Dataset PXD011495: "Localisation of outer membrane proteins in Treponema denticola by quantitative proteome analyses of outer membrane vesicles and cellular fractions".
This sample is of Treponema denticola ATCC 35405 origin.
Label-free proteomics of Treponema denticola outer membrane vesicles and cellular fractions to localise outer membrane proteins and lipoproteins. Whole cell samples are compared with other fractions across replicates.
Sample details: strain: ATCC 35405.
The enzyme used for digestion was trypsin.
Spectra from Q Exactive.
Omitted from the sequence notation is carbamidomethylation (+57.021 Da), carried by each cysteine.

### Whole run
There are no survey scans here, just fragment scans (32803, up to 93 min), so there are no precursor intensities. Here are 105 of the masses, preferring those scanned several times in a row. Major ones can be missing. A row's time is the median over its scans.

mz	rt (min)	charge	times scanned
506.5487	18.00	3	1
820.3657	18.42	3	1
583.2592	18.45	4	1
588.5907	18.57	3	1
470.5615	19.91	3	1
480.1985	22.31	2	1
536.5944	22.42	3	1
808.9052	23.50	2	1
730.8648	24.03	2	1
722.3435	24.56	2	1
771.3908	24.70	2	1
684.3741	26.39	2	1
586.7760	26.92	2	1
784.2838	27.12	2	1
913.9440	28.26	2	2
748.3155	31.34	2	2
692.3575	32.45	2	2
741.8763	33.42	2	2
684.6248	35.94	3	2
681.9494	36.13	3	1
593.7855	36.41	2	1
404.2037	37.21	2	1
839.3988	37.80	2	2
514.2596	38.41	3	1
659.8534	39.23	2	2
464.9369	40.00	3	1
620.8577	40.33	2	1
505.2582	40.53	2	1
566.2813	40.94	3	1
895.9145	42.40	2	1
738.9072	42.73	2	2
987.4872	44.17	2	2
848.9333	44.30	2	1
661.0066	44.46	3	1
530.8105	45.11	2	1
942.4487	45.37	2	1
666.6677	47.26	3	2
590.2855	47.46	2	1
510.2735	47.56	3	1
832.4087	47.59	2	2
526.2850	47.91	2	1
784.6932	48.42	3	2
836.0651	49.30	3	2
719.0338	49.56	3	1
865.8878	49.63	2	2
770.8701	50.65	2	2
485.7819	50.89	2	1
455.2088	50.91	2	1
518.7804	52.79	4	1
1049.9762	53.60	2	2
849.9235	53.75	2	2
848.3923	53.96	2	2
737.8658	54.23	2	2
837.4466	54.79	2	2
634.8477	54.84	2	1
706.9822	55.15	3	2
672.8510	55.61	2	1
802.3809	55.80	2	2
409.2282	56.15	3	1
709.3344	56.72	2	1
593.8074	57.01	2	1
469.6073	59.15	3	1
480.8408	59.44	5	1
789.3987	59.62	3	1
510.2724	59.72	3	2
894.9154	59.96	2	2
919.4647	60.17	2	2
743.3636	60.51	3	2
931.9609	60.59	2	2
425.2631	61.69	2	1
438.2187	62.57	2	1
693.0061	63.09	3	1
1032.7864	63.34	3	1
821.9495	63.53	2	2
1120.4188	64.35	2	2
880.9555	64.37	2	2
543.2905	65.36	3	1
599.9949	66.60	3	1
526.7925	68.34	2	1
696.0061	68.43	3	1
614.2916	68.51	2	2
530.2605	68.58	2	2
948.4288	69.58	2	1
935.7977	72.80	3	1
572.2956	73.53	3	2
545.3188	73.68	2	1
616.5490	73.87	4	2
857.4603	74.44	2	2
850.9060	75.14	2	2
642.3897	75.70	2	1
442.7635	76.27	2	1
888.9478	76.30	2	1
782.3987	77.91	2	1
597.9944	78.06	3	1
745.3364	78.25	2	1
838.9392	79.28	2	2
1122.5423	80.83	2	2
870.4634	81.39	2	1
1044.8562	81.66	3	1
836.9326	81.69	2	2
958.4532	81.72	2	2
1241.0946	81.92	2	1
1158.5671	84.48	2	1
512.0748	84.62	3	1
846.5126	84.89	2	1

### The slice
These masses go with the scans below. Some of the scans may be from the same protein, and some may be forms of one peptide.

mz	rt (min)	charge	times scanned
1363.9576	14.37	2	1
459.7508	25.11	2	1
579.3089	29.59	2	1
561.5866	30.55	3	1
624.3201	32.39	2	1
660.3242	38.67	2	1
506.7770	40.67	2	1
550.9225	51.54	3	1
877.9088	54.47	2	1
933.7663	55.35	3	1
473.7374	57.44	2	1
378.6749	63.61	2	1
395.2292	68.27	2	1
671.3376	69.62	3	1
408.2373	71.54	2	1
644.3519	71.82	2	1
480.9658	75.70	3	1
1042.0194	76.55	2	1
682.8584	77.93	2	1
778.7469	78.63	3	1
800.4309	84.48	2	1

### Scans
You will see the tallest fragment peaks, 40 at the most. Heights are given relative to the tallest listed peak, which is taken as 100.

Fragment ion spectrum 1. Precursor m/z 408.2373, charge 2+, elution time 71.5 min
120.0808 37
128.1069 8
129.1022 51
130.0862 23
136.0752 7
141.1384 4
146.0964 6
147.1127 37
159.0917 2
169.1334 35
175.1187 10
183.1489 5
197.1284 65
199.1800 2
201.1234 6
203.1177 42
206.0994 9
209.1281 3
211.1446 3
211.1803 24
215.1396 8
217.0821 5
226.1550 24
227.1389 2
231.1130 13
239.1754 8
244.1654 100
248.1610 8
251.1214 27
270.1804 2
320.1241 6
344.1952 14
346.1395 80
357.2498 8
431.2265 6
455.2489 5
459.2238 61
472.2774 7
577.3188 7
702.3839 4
Possible peptides:
#1 [Delta:H(2)C(2)]-LGFDIPK 0.85
#2 anything else 0.15
Protein: Uncharacterized protein (TDE_0554, Q73Q89)
Matched peaks: 147.1127 [y1]; 244.1654 [y2]; 357.2498 [y3]; 472.2774 [y4]; 197.1284 [b2]; 344.1952 [b3]; 459.2238 [b4]; 129.1022 [y1-H2O]; 130.0862 [y1-NH3]; 226.1550 [y2-H2O]; 227.1389 [y2-NH3]; 455.2489 [y4-NH3]; 169.1334 [a2]; 431.2265 [a4]; 183.1489 [internal IP-CO]; 211.1446 [internal IP]; 320.1241 [internal GFD]; 120.0808 [F immonium]

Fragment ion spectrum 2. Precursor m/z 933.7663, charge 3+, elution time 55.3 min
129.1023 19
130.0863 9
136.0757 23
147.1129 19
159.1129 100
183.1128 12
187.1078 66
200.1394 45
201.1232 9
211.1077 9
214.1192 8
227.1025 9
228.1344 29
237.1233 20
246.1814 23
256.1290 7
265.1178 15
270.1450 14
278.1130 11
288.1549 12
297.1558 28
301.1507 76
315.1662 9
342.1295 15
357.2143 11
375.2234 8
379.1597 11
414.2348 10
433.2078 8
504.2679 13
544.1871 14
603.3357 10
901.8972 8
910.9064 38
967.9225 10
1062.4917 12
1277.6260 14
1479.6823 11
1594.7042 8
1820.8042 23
Possible peptides:
#1 SVNLSVTYNPEDSDSKENSEVEEVK at M+1 0.98
Protein: Lipoprotein (TDE_1463, Q73MP5)
Matched peaks: 147.1129 [y1]; 246.1814 [y2]; 375.2234 [y3]; 504.2679 [y4]; 603.3357 [y5]; 1062.4917 [y9]; 1277.6260 [y11]; 1479.6823 [y13]; 1594.7042 [y14]; 1820.8042 [y16]; 910.9064 [y16++]; 967.9225 [y17++]; 187.1078 [b2]; 301.1507 [b3]; 414.2348 [b4]; 129.1023 [y1-H2O]; 130.0863 [y1-NH3]; 357.2143 [y3-H2O]; 901.8972 [y16-H2O++]; 159.1129 [a2]; 183.1128 [internal LS-H2O]; 200.1394 [internal NL-CO]; 201.1232 [internal LS]; 214.1192 [internal VN]; 227.1025 [internal PE]; 228.1344 [internal NL]; 237.1233 [internal TY-CO]; 265.1178 [internal TY]; 270.1450 [internal SVT-H2O]; 278.1130 [internal YN]; 288.1549 [internal SVT]; 297.1558 [internal NLS-H2O]; 315.1662 [internal NLS]; 342.1295 [internal PED]; 379.1597 [internal TYN]; 544.1871 [internal PEDSD]; 136.0757 [Y immonium]

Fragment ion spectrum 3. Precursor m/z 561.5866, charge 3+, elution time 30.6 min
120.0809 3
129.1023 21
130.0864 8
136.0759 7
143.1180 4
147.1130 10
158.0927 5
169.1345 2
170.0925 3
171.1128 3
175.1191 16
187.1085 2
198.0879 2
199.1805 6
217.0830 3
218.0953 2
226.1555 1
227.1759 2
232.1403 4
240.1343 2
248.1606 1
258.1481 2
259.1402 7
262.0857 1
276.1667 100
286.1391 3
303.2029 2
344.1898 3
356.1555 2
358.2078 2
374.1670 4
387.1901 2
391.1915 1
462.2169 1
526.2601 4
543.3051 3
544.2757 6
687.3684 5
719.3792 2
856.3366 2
Possible peptides:
#1 IIM[Oxidation]NMM[Oxidation]DDPKDAEK 0.35
#2 IIMNM[Oxidation]M[Oxidation]DDPKDAEK 0.30
#3 IIM[Oxidation]NM[Oxidation]MDDPKDAEK 0.20
Protein: Flagellar synthesis regulator FleN, putative (TDE_1397, Q73MV9)
Matched peaks (top candidate): 147.1130 [y1]; 462.2169 [y4]; 687.3684 [y6]; 344.1898 [y6++]; 227.1759 [b2]; 129.1023 [y1-H2O]; 130.0864 [y1-NH3]; 258.1481 [y2-H2O]; 199.1805 [a2]

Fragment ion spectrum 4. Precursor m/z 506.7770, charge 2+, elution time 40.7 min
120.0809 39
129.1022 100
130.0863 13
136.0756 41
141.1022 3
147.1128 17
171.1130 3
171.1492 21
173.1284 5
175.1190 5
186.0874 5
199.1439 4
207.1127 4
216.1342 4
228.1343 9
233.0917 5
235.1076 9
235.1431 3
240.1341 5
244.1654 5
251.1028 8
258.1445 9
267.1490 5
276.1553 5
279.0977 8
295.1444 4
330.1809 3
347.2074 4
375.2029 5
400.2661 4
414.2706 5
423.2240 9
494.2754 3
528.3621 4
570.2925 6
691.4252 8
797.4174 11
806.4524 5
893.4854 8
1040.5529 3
Possible peptides:
#1 SKGGIFFEK 0.99
Protein: Flagellar synthesis regulator FleN, putative (TDE_1397, Q73MV9)
Matched peaks: 147.1128 [y1]; 276.1553 [y2]; 423.2240 [y3]; 570.2925 [y4]; 797.4174 [y7]; 216.1342 [b2]; 330.1809 [b4]; 129.1022 [y1-H2O]; 130.0863 [y1-NH3]; 258.1445 [y2-H2O]; 228.1343 [internal GGI]; 375.2029 [internal GGIF]; 120.0809 [F immonium]

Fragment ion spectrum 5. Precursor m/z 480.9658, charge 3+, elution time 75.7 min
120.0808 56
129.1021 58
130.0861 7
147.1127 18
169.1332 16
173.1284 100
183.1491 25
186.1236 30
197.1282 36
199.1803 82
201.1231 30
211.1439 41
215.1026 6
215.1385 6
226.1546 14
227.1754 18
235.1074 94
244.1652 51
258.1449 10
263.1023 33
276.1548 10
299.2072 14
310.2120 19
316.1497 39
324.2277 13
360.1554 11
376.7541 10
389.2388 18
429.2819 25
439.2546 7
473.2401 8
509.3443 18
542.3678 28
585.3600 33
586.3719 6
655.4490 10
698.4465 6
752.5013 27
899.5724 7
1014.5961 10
Possible peptides:
#1 LITVDFPLIGKPK 0.99
Protein: FAD:protein FMN transferase (TDE_2614, Q73JG1)
Matched peaks: 147.1127 [y1]; 244.1652 [y2]; 429.2819 [y4]; 542.3678 [y5]; 655.4490 [y6]; 752.5013 [y7]; 376.7541 [y7++]; 899.5724 [y8]; 1014.5961 [y9]; 227.1754 [b2]; 129.1021 [y1-H2O]; 130.0861 [y1-NH3]; 226.1546 [y2-H2O]; 310.2120 [b3-H2O]; 199.1803 [a2]; 299.2072 [internal IGK]; 316.1497 [internal TVD]; 324.2277 [internal PLI]; 360.1554 [internal DFP]; 473.2401 [internal DFPL]; 509.3443 [internal PLIGK]; 120.0808 [F immonium]

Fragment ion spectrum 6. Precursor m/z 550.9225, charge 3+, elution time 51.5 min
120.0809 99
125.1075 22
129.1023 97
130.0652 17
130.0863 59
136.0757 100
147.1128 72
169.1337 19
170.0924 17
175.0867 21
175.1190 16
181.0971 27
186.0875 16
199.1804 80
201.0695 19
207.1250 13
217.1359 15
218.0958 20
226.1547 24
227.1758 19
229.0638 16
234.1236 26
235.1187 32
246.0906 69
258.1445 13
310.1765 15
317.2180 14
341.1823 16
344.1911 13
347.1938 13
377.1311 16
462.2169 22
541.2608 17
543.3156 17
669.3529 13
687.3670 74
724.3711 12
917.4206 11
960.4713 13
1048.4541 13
Possible peptides:
#1 IIMNMMDDPKDAEK 0.99
Protein: Flagellar synthesis regulator FleN, putative (TDE_1397, Q73MV9)
Matched peaks: 147.1128 [y1]; 347.1938 [y3]; 462.2169 [y4]; 687.3670 [y6]; 344.1911 [y6++]; 917.4206 [y8]; 1048.4541 [y9]; 227.1758 [b2]; 129.1023 [y1-H2O]; 130.0863 [y1-NH3]; 258.1445 [y2-H2O]; 669.3529 [y6-H2O]; 199.1804 [a2]; 341.1823 [internal DPK]; 377.1311 [internal MNM]; 541.2608 [internal PKDAE]

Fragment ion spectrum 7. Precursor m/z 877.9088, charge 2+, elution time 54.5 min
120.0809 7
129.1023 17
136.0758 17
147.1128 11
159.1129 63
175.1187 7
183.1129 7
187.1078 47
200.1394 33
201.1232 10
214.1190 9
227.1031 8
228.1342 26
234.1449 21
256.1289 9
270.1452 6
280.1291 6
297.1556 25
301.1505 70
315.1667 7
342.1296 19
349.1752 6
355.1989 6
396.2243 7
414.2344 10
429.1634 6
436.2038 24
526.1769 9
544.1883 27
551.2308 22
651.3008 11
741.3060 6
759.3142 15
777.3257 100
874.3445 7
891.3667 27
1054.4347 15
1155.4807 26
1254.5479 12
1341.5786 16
Possible peptides:
#1 SVNLSVTYNPEDSDSK 0.99
Protein: Lipoprotein (TDE_1463, Q73MP5)
Matched peaks: 147.1128 [y1]; 234.1449 [y2]; 349.1752 [y3]; 436.2038 [y4]; 551.2308 [y5]; 777.3257 [y7]; 891.3667 [y8]; 1054.4347 [y9]; 1155.4807 [y10]; 1254.5479 [y11]; 1341.5786 [y12]; 187.1078 [b2]; 301.1505 [b3]; 414.2344 [b4]; 129.1023 [y1-H2O]; 759.3142 [y7-H2O]; 874.3445 [y8-NH3]; 396.2243 [b4-H2O]; 159.1129 [a2]; 183.1129 [internal LS-H2O]; 200.1394 [internal NL-CO]; 201.1232 [internal LS]; 214.1190 [internal VN]; 227.1031 [internal PE]; 228.1342 [internal NL]; 297.1556 [internal NLS-H2O]; 315.1667 [internal NLS]; 342.1296 [internal PED]; 429.1634 [internal PEDS]; 544.1883 [internal PEDSD]; 136.0758 [Y immonium]

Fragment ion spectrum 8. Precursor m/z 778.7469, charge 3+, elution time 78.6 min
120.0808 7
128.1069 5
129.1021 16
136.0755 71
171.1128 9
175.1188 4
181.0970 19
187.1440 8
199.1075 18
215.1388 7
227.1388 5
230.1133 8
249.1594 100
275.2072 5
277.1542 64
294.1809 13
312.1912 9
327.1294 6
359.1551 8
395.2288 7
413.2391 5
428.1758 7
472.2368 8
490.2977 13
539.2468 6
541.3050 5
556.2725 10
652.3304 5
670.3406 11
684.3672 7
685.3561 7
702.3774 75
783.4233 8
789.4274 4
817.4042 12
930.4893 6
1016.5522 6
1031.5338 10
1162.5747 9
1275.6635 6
Possible peptides:
#1 LYIPTITQELMTLDPDNTKK 0.90
Protein: Flagellar synthesis regulator FleN, putative (TDE_1397, Q73MV9)
Matched peaks: 275.2072 [y2]; 490.2977 [y4]; 702.3774 [y6]; 817.4042 [y7]; 930.4893 [y8]; 1031.5338 [y9]; 1162.5747 [y10]; 1275.6635 [y11]; 277.1542 [b2]; 129.1021 [y1-H2O]; 684.3672 [y6-H2O]; 685.3561 [y6-NH3]; 249.1594 [a2]; 171.1128 [internal PT-CO]; 181.0970 [internal PT-H2O]; 187.1440 [internal TI-CO]; 199.1075 [internal PT]; 215.1388 [internal TI]; 230.1133 [internal TQ]; 294.1809 [internal IPT-H2O]; 312.1912 [internal IPT]; 327.1294 [internal PDN]; 359.1551 [internal TQE]; 413.2391 [internal PTIT]; 428.1758 [internal PDNT]; 472.2368 [internal ITQE]; 556.2725 [internal PDNTK]; 670.3406 [internal PTITQE]; 136.0755 [Y immonium]

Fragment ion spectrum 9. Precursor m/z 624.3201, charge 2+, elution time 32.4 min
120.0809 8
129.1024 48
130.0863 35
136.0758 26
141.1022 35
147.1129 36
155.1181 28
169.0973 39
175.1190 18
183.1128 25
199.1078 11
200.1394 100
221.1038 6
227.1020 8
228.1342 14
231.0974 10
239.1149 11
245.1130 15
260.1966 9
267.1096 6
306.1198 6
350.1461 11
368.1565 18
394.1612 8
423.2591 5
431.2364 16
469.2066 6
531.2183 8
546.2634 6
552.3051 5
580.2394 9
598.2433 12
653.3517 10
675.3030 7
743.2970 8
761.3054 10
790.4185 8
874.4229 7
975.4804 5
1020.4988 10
Possible peptides:
#1 NITEHTEYIK 0.99
Protein: Uncharacterized protein (TDE_0554, Q73Q89)
Matched peaks: 147.1129 [y1]; 260.1966 [y2]; 423.2591 [y3]; 552.3051 [y4]; 653.3517 [y5]; 1020.4988 [y8]; 228.1342 [b2]; 129.1024 [y1-H2O]; 130.0863 [y1-NH3]; 200.1394 [a2]; 350.1461 [internal TEH-H2O]; 368.1565 [internal TEH]; 394.1612 [internal TEY]; 469.2066 [internal TEHT]; 531.2183 [internal HTEY]; 136.0758 [Y immonium]

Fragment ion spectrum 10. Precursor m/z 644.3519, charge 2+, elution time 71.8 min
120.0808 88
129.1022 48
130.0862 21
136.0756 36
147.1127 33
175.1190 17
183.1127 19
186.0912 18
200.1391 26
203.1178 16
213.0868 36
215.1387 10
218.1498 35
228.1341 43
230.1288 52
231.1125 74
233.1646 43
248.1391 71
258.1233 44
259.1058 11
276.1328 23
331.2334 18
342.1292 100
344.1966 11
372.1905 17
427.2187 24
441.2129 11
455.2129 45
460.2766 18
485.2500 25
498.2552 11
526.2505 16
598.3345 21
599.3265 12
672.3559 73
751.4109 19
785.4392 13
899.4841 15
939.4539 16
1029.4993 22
Possible peptides:
#1 QFINLPDEIAK 0.99
Protein: Lipoprotein (TDE_1463, Q73MP5)
Matched peaks: 147.1127 [y1]; 218.1498 [y2]; 331.2334 [y3]; 460.2766 [y4]; 672.3559 [y6]; 785.4392 [y7]; 899.4841 [y8]; 276.1328 [b2]; 129.1022 [y1-H2O]; 130.0862 [y1-NH3]; 200.1391 [y2-H2O]; 258.1233 [b2-H2O]; 259.1058 [b2-NH3]; 372.1905 [b3-NH3]; 485.2500 [b4-H2O]; 598.3345 [b5-H2O]; 939.4539 [b8-H2O]; 248.1391 [a2]; 213.0868 [internal PD]; 228.1341 [internal IN]; 342.1292 [internal PDE]; 455.2129 [internal LPDE]; 526.2505 [internal PDEIA]; 120.0808 [F immonium]

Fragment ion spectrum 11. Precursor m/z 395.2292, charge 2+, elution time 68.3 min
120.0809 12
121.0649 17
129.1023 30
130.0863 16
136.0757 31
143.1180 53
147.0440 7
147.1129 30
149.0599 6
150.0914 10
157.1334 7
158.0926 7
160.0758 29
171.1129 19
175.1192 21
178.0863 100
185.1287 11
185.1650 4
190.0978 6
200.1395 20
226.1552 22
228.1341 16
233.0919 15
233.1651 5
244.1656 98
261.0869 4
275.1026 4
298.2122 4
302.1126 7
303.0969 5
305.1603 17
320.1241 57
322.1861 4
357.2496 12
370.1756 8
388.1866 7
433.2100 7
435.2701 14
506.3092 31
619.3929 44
Compared with scan 1, the neutral mass is about 26.02 Da lighter. Shared peaks include that scan's y1, y2 and y3. Shifted by that mass: scan 1's b2 to 171.1129, b4 to 433.2100.
Possible peptides:
#1 LGFDIPK 0.50
#2 anything else 0.50
Protein: Uncharacterized protein (TDE_0554, Q73Q89), if the peptide is right
Matched peaks: 147.1129 [y1]; 244.1656 [y2]; 357.2496 [y3]; 171.1129 [b2]; 433.2100 [b4]; 129.1023 [y1-H2O]; 130.0863 [y1-NH3]; 226.1552 [y2-H2O]; 143.1180 [a2]; 320.1241 [internal GFD]; 120.0809 [F immonium]

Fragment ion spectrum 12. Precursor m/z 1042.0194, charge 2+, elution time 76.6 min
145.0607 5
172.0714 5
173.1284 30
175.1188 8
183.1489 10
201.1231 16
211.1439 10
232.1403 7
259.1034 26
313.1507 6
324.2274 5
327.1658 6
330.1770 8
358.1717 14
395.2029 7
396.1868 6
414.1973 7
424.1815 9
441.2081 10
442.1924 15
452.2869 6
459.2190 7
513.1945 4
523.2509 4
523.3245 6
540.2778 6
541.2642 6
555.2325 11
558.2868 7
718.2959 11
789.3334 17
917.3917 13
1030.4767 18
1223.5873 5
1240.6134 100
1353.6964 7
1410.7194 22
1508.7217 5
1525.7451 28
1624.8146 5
Possible peptides: unidentified

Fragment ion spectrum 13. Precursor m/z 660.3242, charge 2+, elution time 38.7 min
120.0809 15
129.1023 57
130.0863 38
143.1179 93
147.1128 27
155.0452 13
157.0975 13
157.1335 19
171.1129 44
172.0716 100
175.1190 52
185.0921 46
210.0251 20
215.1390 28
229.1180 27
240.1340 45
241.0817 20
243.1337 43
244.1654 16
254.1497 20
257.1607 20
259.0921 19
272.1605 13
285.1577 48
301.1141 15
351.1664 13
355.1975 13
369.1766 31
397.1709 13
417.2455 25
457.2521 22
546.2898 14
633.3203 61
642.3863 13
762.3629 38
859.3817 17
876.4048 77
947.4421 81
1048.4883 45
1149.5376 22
Possible peptides:
#1 GLTTANESELER 0.99
Protein: FAD:protein FMN transferase (TDE_2614, Q73JG1)
Matched peaks: 175.1190 [y1]; 417.2455 [y3]; 546.2898 [y4]; 633.3203 [y5]; 762.3629 [y6]; 876.4048 [y7]; 947.4421 [y8]; 1048.4883 [y9]; 1149.5376 [y10]; 171.1129 [b2]; 272.1605 [b3]; 859.3817 [y7-NH3]; 254.1497 [b3-H2O]; 355.1975 [b4-H2O]; 143.1179 [a2]; 244.1654 [a3]; 215.1390 [internal LT]; 243.1337 [internal EL]

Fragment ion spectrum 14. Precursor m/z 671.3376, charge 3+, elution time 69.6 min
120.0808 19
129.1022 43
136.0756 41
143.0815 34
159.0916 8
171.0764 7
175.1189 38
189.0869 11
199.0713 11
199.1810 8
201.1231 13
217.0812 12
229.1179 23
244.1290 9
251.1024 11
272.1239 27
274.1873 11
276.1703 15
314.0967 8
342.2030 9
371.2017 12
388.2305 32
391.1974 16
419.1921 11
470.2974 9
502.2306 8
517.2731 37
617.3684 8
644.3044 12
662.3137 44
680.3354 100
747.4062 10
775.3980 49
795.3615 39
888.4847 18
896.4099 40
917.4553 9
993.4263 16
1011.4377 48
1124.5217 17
Possible peptides:
#1 AAEFKDIIIDTDYENVR 0.99
Protein: Flagellar synthesis regulator FleN, putative (TDE_1397, Q73MV9)
Matched peaks: 175.1189 [y1]; 274.1873 [y2]; 388.2305 [y3]; 517.2731 [y4]; 680.3354 [y5]; 795.3615 [y6]; 896.4099 [y7]; 1011.4377 [y8]; 1124.5217 [y9]; 143.0815 [b2]; 272.1239 [b3]; 419.1921 [b4]; 662.3137 [b6]; 775.3980 [b7]; 888.4847 [b8]; 371.2017 [y3-NH3]; 993.4263 [y8-H2O]; 644.3044 [b6-H2O]; 244.1290 [a3]; 391.1974 [a4]; 747.4062 [a7]; 189.0869 [internal DT-CO]; 199.0713 [internal DT-H2O]; 201.1231 [internal DI-CO]; 217.0812 [internal DT]; 229.1179 [internal DI]; 276.1703 [internal FK]; 342.2030 [internal DII]; 470.2974 [internal KDII]; 120.0808 [F immonium]; 136.0756 [Y immonium]

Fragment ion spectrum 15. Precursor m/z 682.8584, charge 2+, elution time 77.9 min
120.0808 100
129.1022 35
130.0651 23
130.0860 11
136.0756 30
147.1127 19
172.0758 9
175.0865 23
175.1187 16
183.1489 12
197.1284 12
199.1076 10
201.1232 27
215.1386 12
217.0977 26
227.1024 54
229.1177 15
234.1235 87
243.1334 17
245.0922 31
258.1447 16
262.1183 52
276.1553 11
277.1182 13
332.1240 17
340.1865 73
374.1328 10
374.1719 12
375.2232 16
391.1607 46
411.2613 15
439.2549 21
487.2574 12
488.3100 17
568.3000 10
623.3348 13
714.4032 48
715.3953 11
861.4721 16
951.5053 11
Possible peptides:
#1 NFELFPELVEK 0.99
Protein: Uncharacterized protein (TDE_0554, Q73Q89)
Matched peaks: 147.1127 [y1]; 276.1553 [y2]; 375.2232 [y3]; 488.3100 [y4]; 714.4032 [y6]; 861.4721 [y7]; 262.1183 [b2]; 391.1607 [b3]; 129.1022 [y1-H2O]; 130.0860 [y1-NH3]; 258.1447 [y2-H2O]; 245.0922 [b2-NH3]; 374.1328 [b3-NH3]; 234.1235 [a2]; 199.1076 [internal PE-CO]; 201.1232 [internal VE-CO]; 215.1386 [internal EL-CO]; 227.1024 [internal PE]; 229.1177 [internal VE]; 243.1334 [internal EL]; 277.1182 [internal FE]; 340.1865 [internal PEL]; 374.1719 [internal FPE]; 439.2549 [internal PELV]; 487.2574 [internal ELFP]; 568.3000 [internal PELVE]; 120.0808 [F immonium]

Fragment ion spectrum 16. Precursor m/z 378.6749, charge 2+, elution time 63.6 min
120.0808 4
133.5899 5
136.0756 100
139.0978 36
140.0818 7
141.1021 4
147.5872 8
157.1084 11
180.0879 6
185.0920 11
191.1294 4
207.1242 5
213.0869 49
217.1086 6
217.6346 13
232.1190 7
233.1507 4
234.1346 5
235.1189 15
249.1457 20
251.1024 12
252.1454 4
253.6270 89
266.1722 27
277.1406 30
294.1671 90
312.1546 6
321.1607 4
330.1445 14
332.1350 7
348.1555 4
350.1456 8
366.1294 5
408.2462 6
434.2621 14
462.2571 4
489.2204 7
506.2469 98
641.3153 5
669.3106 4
Possible peptides: unassigned

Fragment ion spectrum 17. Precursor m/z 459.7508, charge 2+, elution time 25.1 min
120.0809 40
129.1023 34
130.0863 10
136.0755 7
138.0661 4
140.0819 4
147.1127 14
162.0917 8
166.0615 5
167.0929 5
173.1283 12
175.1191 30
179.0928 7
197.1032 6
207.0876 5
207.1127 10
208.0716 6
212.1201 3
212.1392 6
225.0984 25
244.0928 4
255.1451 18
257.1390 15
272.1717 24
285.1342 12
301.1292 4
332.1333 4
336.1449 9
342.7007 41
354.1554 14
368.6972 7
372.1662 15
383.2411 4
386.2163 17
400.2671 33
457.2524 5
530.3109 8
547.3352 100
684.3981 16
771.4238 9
Possible peptides:
#1 FSHFKPR 0.99
Protein: Flagellar synthesis regulator FleN, putative (TDE_1397, Q73MV9)
Matched peaks: 175.1191 [y1]; 272.1717 [y2]; 400.2671 [y3]; 547.3352 [y4]; 684.3981 [y5]; 342.7007 [y5++]; 771.4238 [y6]; 386.2163 [y6++]; 372.1662 [b3]; 255.1451 [y2-NH3]; 383.2411 [y3-NH3]; 530.3109 [y4-NH3]; 354.1554 [b3-H2O]; 207.1127 [a2]; 197.1032 [internal SH-CO]; 207.0876 [internal SH-H2O]; 225.0984 [internal SH]; 257.1390 [internal HF-CO]; 285.1342 [internal HF]; 120.0809 [F immonium]

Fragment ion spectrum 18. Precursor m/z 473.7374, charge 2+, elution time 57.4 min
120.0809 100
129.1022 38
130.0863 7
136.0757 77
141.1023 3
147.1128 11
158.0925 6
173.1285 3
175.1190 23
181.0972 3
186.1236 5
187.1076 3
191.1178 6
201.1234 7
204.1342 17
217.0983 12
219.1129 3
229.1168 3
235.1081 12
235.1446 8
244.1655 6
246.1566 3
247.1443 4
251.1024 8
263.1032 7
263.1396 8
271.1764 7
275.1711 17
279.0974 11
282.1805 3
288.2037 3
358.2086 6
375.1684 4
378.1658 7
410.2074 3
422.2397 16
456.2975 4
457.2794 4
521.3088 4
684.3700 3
Possible peptides:
#1 FDYVFAGK 0.99
Protein: Lipoprotein (TDE_1463, Q73MP5)
Matched peaks: 147.1128 [y1]; 204.1342 [y2]; 275.1711 [y3]; 422.2397 [y4]; 521.3088 [y5]; 684.3700 [y6]; 263.1032 [b2]; 129.1022 [y1-H2O]; 130.0863 [y1-NH3]; 186.1236 [y2-H2O]; 187.1076 [y2-NH3]; 235.1081 [a2]; 191.1178 [internal FA-CO]; 219.1129 [internal FA]; 235.1446 [internal YV-CO]; 247.1443 [internal VF]; 251.1024 [internal DY-CO]; 263.1396 [internal YV]; 279.0974 [internal DY]; 378.1658 [internal DYV]; 410.2074 [internal YVF]; 120.0809 [F immonium]; 136.0757 [Y immonium]

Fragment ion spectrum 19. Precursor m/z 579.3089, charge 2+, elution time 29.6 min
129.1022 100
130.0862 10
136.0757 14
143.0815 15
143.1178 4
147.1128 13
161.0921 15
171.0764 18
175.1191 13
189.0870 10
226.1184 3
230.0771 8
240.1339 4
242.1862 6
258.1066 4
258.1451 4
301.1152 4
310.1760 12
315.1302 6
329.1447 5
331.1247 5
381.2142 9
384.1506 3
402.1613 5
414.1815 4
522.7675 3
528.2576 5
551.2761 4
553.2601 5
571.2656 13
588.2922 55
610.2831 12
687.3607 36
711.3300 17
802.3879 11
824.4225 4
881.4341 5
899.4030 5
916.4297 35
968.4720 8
Possible peptides:
#1 LKNDVPGMQR 0.99
Protein: Flagellar synthesis regulator FleN, putative (TDE_1397, Q73MV9)
Matched peaks: 175.1191 [y1]; 588.2922 [y5]; 687.3607 [y6]; 802.3879 [y7]; 916.4297 [y8]; 522.7675 [y9++]; 242.1862 [b2]; 571.2656 [y5-NH3]; 899.4030 [y8-NH3]; 329.1447 [internal NDV]; 414.1815 [internal PGMQ]
Further peaks fit a co-eluting peptide: STSGLTGGDAYK, 2+, precursor 578.78. Ions: 147.1128 [y1]; 189.0870 [b2]; 310.1760 [y2]; 381.2142 [y3]; 553.2601 [y5]; 610.2831 [y6]; 711.3300 [y7]; 881.4341 [y9]; 968.4720 [y10]

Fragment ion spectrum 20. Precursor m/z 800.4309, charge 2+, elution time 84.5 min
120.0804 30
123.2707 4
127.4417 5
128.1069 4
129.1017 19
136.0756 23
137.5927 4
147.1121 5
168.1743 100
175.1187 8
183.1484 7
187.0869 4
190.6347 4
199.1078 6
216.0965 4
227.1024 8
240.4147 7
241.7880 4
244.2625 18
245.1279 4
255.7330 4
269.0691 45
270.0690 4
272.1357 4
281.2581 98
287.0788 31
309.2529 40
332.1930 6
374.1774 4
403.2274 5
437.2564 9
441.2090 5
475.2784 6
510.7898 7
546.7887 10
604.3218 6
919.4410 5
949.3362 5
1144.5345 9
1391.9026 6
Possible peptides: unknown

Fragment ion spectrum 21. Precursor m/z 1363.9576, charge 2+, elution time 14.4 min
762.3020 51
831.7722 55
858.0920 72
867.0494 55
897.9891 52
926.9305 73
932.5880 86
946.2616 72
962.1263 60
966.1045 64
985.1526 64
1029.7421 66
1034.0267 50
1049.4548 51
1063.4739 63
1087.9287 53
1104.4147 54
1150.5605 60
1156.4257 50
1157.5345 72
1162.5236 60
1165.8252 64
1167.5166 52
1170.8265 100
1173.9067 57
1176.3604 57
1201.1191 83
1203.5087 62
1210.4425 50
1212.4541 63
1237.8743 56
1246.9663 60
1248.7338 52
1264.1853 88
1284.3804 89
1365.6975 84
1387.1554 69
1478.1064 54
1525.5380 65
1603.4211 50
Possible peptides: unknown

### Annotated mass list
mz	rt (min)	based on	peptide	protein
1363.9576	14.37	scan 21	unknown	-
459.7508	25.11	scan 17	FSHFKPR	Flagellar synthesis regulator FleN, putative (Q73MV9)
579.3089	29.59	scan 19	LKNDVPGMQR	Flagellar synthesis regulator FleN, putative (Q73MV9)
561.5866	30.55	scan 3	IIM[Oxidation]NMM[Oxidation]DDPKDAEK (site uncertain)	Flagellar synthesis regulator FleN, putative (Q73MV9)
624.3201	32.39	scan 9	NITEHTEYIK	Uncharacterized protein (Q73Q89)
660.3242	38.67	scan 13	GLTTANESELER	FAD:protein FMN transferase (Q73JG1)
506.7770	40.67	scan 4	SKGGIFFEK	Flagellar synthesis regulator FleN, putative (Q73MV9)
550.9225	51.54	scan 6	IIMNMMDDPKDAEK	Flagellar synthesis regulator FleN, putative (Q73MV9)
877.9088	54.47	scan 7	SVNLSVTYNPEDSDSK	Lipoprotein (Q73MP5)
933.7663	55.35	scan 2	SVNLSVTYNPEDSDSKENSEVEEVK at M+1	Lipoprotein (Q73MP5)
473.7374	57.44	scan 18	FDYVFAGK	Lipoprotein (Q73MP5)
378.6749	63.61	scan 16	unknown	-
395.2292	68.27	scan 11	LGFDIPK (uncertain)	Uncharacterized protein (Q73Q89), if the peptide is right
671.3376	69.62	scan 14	AAEFKDIIIDTDYENVR	Flagellar synthesis regulator FleN, putative (Q73MV9)
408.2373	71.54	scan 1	[Delta:H(2)C(2)]-LGFDIPK	Uncharacterized protein (Q73Q89)
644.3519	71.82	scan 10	QFINLPDEIAK	Lipoprotein (Q73MP5)
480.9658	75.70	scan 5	LITVDFPLIGKPK	FAD:protein FMN transferase (Q73JG1)
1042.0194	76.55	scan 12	unknown	-
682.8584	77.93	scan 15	NFELFPELVEK	Uncharacterized protein (Q73Q89)
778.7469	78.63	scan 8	LYIPTITQELMTLDPDNTKK	Flagellar synthesis regulator FleN, putative (Q73MV9)
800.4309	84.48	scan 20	unknown	-

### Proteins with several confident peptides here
- Scans 1, 9 and 15: 3 peptides of Uncharacterized protein (TDE_0554, Q73Q89). These scans cover residues 43-53, 120-129 and 143-149 of its 209 residues. Scan 11 may belong here too.
- Scans 2, 7, 10 and 18: 4 peptides of Lipoprotein (TDE_1463, Q73MP5). These scans cover residues 85-92, 142-166 and 225-235 of its 288 residues.
- Scans 3, 4, 6, 8, 14, 17 and 19: 6 peptides of Flagellar synthesis regulator FleN, putative (TDE_1397, Q73MV9). These scans cover residues 73-89, 179-217 and 222-242 of its 388 residues.
- Scans 5 and 13: 2 peptides of FAD:protein FMN transferase (TDE_2614, Q73JG1). These scans cover residues 86-97 and 325-337 of its 371 residues.